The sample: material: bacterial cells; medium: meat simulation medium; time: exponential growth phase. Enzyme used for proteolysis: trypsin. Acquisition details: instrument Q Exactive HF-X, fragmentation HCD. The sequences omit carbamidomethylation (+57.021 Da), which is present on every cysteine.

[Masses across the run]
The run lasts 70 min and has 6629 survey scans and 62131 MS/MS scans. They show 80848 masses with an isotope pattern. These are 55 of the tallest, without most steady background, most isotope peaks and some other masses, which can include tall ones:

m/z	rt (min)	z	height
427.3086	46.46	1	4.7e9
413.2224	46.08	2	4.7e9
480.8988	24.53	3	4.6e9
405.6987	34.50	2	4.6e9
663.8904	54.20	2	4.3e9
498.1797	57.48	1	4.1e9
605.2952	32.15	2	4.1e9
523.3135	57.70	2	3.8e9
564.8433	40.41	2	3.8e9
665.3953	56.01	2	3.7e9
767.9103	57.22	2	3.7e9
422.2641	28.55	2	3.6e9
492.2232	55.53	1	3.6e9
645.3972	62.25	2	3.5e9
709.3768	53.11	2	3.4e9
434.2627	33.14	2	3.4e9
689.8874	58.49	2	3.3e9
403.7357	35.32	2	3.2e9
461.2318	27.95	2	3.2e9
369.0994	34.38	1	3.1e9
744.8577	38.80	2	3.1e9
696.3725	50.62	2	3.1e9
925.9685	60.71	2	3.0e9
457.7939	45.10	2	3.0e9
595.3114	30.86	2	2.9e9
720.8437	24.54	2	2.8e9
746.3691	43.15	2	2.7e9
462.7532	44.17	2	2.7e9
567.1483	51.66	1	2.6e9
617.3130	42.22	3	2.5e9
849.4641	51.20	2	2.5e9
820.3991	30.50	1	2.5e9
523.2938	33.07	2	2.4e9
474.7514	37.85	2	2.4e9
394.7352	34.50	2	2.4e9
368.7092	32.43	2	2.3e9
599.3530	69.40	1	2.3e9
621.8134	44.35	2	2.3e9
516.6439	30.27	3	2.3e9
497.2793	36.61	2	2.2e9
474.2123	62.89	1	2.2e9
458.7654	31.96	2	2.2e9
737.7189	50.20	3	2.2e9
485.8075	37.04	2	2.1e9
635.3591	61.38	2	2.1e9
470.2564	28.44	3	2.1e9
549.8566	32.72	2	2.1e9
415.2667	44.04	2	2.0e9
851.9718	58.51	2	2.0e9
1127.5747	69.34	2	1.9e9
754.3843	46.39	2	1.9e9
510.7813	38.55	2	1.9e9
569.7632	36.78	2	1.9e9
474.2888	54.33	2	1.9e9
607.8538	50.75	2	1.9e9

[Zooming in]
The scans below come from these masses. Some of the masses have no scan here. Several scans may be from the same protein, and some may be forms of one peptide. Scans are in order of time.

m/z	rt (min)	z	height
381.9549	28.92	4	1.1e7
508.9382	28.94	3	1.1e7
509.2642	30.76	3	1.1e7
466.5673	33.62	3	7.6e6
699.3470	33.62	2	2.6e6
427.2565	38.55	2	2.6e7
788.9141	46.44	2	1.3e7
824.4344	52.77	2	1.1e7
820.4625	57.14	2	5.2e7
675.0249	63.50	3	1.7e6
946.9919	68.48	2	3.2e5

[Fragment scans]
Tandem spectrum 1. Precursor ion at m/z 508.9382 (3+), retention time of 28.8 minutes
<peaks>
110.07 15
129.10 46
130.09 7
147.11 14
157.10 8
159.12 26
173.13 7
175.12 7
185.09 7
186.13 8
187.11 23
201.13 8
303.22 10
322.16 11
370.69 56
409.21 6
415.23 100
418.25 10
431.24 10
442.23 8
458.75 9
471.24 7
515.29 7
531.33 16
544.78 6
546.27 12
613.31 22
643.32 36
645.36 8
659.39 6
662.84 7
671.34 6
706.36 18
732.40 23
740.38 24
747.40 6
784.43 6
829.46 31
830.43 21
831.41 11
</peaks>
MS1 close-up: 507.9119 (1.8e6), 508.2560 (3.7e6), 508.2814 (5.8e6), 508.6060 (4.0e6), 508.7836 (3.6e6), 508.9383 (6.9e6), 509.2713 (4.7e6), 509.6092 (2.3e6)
Candidate: LSVHNGEEQLDRK
ID confidence: 99%
Other possibilities: none close
From: HPr kinase/phosphorylase (hprK, A0AAW9JVU7)
What each peak is: [(110.07, "H immonium"), (129.10, "y1-H2O"), (130.09, "y1-NH3"), (147.11, "y1"), (173.13, "a2"), (201.13, "b2"), (303.22, "y2"), (409.21, "y10³⁺"), (418.25, "y3"), (442.23, "y11³⁺"), (471.24, "y12³⁺"), (531.33, "y4"), (544.78, "y9²⁺"), (613.31, "y10²⁺"), (659.39, "y5"), (662.84, "y11²⁺"), (706.36, "y12²⁺")]

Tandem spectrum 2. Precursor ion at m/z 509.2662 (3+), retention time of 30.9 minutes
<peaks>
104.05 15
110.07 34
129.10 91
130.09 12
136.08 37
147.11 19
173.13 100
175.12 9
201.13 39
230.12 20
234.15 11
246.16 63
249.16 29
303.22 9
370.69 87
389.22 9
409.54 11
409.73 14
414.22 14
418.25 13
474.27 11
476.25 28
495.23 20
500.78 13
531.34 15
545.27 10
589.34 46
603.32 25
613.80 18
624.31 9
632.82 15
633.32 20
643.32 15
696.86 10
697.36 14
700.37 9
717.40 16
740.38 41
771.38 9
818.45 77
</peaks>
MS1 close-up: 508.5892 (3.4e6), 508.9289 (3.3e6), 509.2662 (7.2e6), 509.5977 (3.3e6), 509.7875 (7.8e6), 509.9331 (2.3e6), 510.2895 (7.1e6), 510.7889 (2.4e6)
Relative to scan 1, this peptide measures about 0.98 Da heavier. Recurring here: scan 1's b2, y1, y2, y3 and y4. Moved by the same mass, divided by the ion's charge: scan 1's y9²⁺ to 545.27, y10²⁺ to 613.80, y10³⁺ to 409.54.
Candidate: LSVHN(deam)GEEQLDRK
ID confidence: 80%
Other possibilities: none close
From: HPr kinase/phosphorylase (hprK, A0AAW9JVU7), if the peptide is right
What each peak is: [(110.07, "H immonium"), (129.10, "y1-H2O"), (130.09, "y1-NH3"), (147.11, "y1"), (173.13, "a2"), (201.13, "b2"), (303.22, "y2"), (409.54, "y10³⁺"), (418.25, "y3"), (531.34, "y4"), (545.27, "y9²⁺"), (613.80, "y10²⁺")]

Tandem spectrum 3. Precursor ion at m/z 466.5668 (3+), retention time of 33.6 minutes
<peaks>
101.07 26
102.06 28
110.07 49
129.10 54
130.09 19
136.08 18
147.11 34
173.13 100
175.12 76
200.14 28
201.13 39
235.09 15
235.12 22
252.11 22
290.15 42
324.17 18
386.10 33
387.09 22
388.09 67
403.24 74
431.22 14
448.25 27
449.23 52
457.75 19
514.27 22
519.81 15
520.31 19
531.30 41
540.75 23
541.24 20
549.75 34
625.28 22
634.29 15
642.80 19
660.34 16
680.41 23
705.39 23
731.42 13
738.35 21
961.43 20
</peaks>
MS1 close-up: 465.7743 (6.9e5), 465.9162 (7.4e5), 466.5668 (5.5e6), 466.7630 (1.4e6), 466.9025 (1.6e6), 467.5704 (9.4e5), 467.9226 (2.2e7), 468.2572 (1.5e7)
Relative to scan 1, this peptide measures about 127.11 Da lighter. The peaks in common include that scan's b2. Moved by the same mass, divided by the ion's charge: scan 1's y10²⁺ to 549.75 (y9²⁺ here), y12²⁺ to 642.80 (y11²⁺ here).
Candidate: LSVHN(deam)GEEQLDR
ID confidence: 95%
Other possibilities: none close
From: HPr kinase/phosphorylase (hprK, A0AAW9JVU7)
What each peak is: [(101.07, "Q immonium"), (102.06, "E immonium"), (110.07, "H immonium"), (173.13, "a2"), (175.12, "y1"), (201.13, "b2"), (290.15, "y2"), (324.17, "int(SVH)"), (403.24, "y3"), (514.27, "y4-NH3"), (531.30, "y4"), (540.75, "y9-H2O²⁺"), (541.24, "y9-NH3²⁺"), (549.75, "y9²⁺"), (634.29, "y11-NH3²⁺"), (642.80, "y11²⁺"), (660.34, "y5"), (738.35, "b7"), (961.43, "y8")]

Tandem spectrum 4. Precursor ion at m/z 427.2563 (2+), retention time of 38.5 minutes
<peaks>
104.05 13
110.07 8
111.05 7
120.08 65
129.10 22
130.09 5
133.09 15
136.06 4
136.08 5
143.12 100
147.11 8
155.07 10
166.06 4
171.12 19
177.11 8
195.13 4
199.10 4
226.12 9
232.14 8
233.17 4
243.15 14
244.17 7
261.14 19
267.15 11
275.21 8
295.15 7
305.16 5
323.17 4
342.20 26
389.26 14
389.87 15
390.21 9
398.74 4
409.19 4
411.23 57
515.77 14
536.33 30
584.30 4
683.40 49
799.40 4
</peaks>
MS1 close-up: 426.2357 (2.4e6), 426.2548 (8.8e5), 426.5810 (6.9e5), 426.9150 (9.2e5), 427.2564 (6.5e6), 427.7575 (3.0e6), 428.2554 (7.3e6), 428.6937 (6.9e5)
Candidate: GLFFNKK
ID confidence: 95%
Other possibilities: none close
From: PTS glucose transporter subunit IIA (RAK27_14305, A0AAW9JSN9)
What each peak is: [(120.08, "F immonium"), (129.10, "y1-H2O"), (130.09, "y1-NH3"), (143.12, "a2"), (147.11, "y1"), (171.12, "b2"), (243.15, "int(NK)"), (267.15, "int(FF-CO)"), (275.21, "y2"), (295.15, "int(FF)"), (342.20, "y5²⁺"), (389.26, "y3"), (398.74, "y6²⁺"), (409.19, "int(FFN)"), (536.33, "y4"), (683.40, "y5")]

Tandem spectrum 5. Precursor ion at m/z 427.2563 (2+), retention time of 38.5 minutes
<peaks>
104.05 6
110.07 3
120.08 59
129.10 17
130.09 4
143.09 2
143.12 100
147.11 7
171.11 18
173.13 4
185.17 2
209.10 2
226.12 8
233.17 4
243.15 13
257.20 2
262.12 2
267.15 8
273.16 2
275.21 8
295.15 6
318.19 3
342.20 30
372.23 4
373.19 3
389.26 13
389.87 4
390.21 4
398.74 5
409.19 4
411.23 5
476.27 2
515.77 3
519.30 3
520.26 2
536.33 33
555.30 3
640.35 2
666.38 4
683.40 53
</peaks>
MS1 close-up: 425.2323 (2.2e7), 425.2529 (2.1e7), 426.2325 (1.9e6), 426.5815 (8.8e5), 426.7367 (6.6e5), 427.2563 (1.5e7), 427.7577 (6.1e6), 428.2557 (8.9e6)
Same precursor as scan 4 and at about the same time. Recurring here: scan 4's b2, y1, y2, y3, y4, y5, y5²⁺ and y6²⁺.
Candidate: GLFFNKK
ID confidence: 95%
Other possibilities: none close
From: PTS glucose transporter subunit IIA (RAK27_14305, A0AAW9JSN9)
What each peak is: [(120.08, "F immonium"), (129.10, "y1-H2O"), (130.09, "y1-NH3"), (143.12, "a2"), (147.11, "y1"), (171.11, "b2"), (243.15, "int(NK)"), (257.20, "y2-H2O"), (262.12, "int(FN)"), (267.15, "int(FF-CO)"), (275.21, "y2"), (295.15, "int(FF)"), (318.19, "b3"), (342.20, "y5²⁺"), (372.23, "y3-NH3"), (389.26, "y3"), (398.74, "y6²⁺"), (409.19, "int(FFN)"), (519.30, "y4-NH3"), (536.33, "y4"), (666.38, "y5-NH3"), (683.40, "y5")]

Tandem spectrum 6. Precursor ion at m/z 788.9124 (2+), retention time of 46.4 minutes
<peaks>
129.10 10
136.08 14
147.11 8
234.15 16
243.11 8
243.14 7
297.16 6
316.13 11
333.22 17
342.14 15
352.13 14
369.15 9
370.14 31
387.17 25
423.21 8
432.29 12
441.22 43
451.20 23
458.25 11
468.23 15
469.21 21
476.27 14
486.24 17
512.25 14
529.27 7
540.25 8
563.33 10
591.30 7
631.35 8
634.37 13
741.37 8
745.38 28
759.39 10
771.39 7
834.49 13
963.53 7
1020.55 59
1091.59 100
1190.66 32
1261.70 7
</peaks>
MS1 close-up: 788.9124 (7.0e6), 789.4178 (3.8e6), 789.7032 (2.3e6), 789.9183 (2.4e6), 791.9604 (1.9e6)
Candidate: GSGNAVAGETVAMVVSK
ID confidence: 99%
Other possibilities: none close
From: PTS glucose transporter subunit IIA (RAK27_14305, A0AAW9JSN9)
What each peak is: [(129.10, "y1-H2O"), (147.11, "y1"), (234.15, "y2"), (243.11, "int(GNA)"), (316.13, "b4"), (333.22, "y3"), (369.15, "b5-H2O"), (370.14, "b5-NH3"), (387.17, "b5"), (432.29, "y4"), (458.25, "a6"), (468.23, "b6-H2O"), (469.21, "b6-NH3"), (486.24, "b6"), (540.25, "b7-NH3"), (563.33, "y5"), (631.35, "y13²⁺"), (634.37, "y6"), (834.49, "y8"), (963.53, "y9"), (1020.55, "y10"), (1091.59, "y11"), (1190.66, "y12"), (1261.70, "y13")]

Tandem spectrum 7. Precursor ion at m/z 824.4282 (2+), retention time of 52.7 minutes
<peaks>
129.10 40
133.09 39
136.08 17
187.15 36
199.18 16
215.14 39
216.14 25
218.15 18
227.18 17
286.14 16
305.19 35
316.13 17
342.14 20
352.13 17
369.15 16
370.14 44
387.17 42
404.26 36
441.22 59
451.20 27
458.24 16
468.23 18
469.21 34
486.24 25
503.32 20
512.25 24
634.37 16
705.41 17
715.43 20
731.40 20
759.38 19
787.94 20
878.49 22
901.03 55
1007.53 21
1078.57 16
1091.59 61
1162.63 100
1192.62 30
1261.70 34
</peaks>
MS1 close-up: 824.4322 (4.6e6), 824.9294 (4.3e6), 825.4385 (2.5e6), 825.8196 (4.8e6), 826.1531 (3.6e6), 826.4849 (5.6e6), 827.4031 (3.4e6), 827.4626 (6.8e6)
Compared with scan 6, this peptide measures about 71.03 Da heavier. The peaks in common include that scan's b4, b5 and b6. Moved by the same mass: scan 6's y1 to 218.15 (y2 here), y2 to 305.19 (y3 here), y3 to 404.26 (y4 here), y4 to 503.32 (y5 here), y5 to 634.37 (y6 here).
Candidate: GSGNAVAGETVAMVVSKA
ID confidence: 90%
Other possibilities: none close
From: PTS glucose transporter subunit IIA (RAK27_14305, A0AAW9JSN9)
What each peak is: [(216.14, "int(SK)"), (218.15, "y2"), (305.19, "y3"), (316.13, "b4"), (369.15, "b5-H2O"), (370.14, "b5-NH3"), (387.17, "b5"), (404.26, "y4"), (458.24, "a6"), (468.23, "b6-H2O"), (469.21, "b6-NH3"), (486.24, "b6"), (503.32, "y5"), (634.37, "y6"), (705.41, "y7"), (1091.59, "y11"), (1162.63, "y12"), (1261.70, "y13")]
Looks chimeric with: TILQNAEYGLEIQR/2 at m/z 824.45, with b2 215.14, y7 878.49, y8 1007.53, y9 1078.57, y10 1192.62

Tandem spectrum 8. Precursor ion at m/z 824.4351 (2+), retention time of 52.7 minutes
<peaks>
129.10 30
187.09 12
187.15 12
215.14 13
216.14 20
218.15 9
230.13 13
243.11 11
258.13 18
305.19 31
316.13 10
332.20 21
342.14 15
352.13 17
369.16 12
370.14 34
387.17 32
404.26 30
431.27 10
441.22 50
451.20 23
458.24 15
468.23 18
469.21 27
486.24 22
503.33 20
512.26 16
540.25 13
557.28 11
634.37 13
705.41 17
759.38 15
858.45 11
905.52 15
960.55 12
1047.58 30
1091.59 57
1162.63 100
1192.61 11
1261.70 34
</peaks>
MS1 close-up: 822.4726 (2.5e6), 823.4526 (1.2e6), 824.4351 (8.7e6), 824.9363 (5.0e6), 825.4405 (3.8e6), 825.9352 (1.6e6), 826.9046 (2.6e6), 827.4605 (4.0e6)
The same precursor as scan 7 and at about the same time. Shared peaks include scan 7's y3, y4, y5, y6, y7, y11, y12 and y13.
Candidate: GSGNAVAGETVAMVVSKA
ID confidence: 99%
Other possibilities: none close
From: PTS glucose transporter subunit IIA (RAK27_14305, A0AAW9JSN9)
What each peak is: [(216.14, "int(SK)"), (218.15, "y2"), (243.11, "int(GNA)"), (305.19, "y3"), (316.13, "b4"), (369.16, "b5-H2O"), (370.14, "b5-NH3"), (387.17, "b5"), (404.26, "y4"), (458.24, "a6"), (468.23, "b6-H2O"), (469.21, "b6-NH3"), (486.24, "b6"), (503.33, "y5"), (540.25, "b7-NH3"), (557.28, "b7"), (634.37, "y6"), (705.41, "y7"), (905.52, "y9"), (1091.59, "y11"), (1162.63, "y12"), (1261.70, "y13")]

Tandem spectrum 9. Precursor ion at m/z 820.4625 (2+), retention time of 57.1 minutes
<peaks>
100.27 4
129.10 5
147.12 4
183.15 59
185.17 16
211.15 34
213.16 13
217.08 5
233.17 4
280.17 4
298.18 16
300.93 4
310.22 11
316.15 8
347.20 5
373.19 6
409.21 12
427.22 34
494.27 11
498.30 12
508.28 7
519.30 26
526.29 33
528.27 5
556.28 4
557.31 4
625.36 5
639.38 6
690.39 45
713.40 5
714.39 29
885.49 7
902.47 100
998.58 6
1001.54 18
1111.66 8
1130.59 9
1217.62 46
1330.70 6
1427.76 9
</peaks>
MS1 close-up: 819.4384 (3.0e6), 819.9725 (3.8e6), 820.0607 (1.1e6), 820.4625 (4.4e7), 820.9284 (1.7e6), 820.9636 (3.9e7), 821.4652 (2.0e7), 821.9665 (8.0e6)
Candidate: VLPISEVPDPVFAEK
ID confidence: 99%
Other possibilities: none close
From: PTS glucose transporter subunit IIA (RAK27_14305, A0AAW9JSN9)
What each peak is: [(129.10, "y1-H2O"), (147.12, "y1"), (183.15, "int(LP-CO)"), (185.17, "a2"), (211.15, "int(LP)"), (213.16, "b2"), (217.08, "int(SE)"), (280.17, "int(PIS-H2O)"), (298.18, "int(PIS)"), (310.22, "b3"), (316.15, "int(SEV)"), (347.20, "y3"), (409.21, "int(VPDP)"), (427.22, "int(PISE)"), (494.27, "y4"), (526.29, "int(PISEV)"), (556.28, "int(PDPVF)"), (639.38, "b6"), (690.39, "y6"), (714.39, "y13²⁺"), (902.47, "y8"), (1001.54, "y9"), (1130.59, "y10"), (1217.62, "y11"), (1330.70, "y12"), (1427.76, "y13")]

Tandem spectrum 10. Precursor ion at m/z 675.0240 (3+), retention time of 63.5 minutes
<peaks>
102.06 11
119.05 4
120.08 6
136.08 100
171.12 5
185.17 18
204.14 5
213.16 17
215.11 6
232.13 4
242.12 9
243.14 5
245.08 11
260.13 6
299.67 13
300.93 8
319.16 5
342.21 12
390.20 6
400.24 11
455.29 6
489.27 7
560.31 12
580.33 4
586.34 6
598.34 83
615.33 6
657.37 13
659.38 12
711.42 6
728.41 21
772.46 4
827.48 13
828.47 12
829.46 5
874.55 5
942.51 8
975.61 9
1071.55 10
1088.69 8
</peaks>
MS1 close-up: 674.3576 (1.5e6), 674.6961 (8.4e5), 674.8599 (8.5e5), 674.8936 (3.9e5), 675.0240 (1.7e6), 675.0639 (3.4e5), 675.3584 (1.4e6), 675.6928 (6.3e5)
Candidate: KEEAVASLYEELVAVADGK picked at isotope +2
ID confidence: 90%
Other possibilities: none close
From: PTS glucose transporter subunit IIA (RAK27_14305, A0AAW9JSN9)
What each peak is: [(102.06, "E immonium"), (136.08, "Y immonium"), (204.14, "y2"), (319.16, "y3"), (342.21, "int(ELV)"), (390.20, "y4"), (489.27, "y5"), (560.31, "y6"), (659.38, "y7"), (772.46, "y8")]

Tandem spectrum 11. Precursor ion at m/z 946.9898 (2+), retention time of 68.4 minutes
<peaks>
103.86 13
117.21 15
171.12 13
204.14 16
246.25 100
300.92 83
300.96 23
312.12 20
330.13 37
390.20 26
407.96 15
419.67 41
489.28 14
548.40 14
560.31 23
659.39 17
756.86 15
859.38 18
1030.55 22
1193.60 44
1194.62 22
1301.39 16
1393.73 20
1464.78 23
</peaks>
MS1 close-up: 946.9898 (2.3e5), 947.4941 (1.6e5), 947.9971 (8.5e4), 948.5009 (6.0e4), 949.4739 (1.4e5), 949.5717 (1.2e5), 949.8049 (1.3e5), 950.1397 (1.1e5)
Candidate: EEAVASLYEELVAVADGK
ID confidence: 90%
Other possibilities: none close
From: PTS glucose transporter subunit IIA (RAK27_14305, A0AAW9JSN9)
What each peak is: [(204.14, "y2"), (312.12, "b3-H2O"), (330.13, "b3"), (390.20, "y4"), (489.28, "y5"), (560.31, "y6"), (659.39, "y7"), (1030.55, "y10"), (1193.60, "y11"), (1393.73, "y13"), (1464.78, "y14")]

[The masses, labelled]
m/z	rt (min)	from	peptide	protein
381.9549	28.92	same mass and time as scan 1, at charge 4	LSVHNGEEQLDRK	hprK
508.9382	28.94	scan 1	LSVHNGEEQLDRK	hprK
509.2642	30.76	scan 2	LSVHN(deam)GEEQLDRK (uncertain)	hprK, if the peptide is right
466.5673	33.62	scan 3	LSVHN(deam)GEEQLDR	hprK
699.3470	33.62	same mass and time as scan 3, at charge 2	LSVHN(deam)GEEQLDR	hprK
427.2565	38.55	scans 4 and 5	GLFFNKK	PTS glucose transporter subunit IIA (A0AAW9JSN9)
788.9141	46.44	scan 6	GSGNAVAGETVAMVVSK	PTS glucose transporter subunit IIA (A0AAW9JSN9)
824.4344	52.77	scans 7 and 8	GSGNAVAGETVAMVVSKA	PTS glucose transporter subunit IIA (A0AAW9JSN9)
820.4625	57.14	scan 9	VLPISEVPDPVFAEK	PTS glucose transporter subunit IIA (A0AAW9JSN9)
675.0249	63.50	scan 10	KEEAVASLYEELVAVADGK picked at isotope +2	PTS glucose transporter subunit IIA (A0AAW9JSN9)
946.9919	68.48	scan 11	EEAVASLYEELVAVADGK	PTS glucose transporter subunit IIA (A0AAW9JSN9)

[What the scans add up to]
- Scans 1 and 3: 2 peptides of HPr kinase/phosphorylase (hprK, A0AAW9JVU7). These scans cover residues 16-28 of its 312 residues. Scan 2 may belong here too.
- Scans 4, 5, 6, 7, 8, 9, 10 and 11: 6 peptides of PTS glucose transporter subunit IIA (RAK27_14305, A0AAW9JSN9). These scans cover residues 2-8, 10-43 and 153-170 of its 170 residues.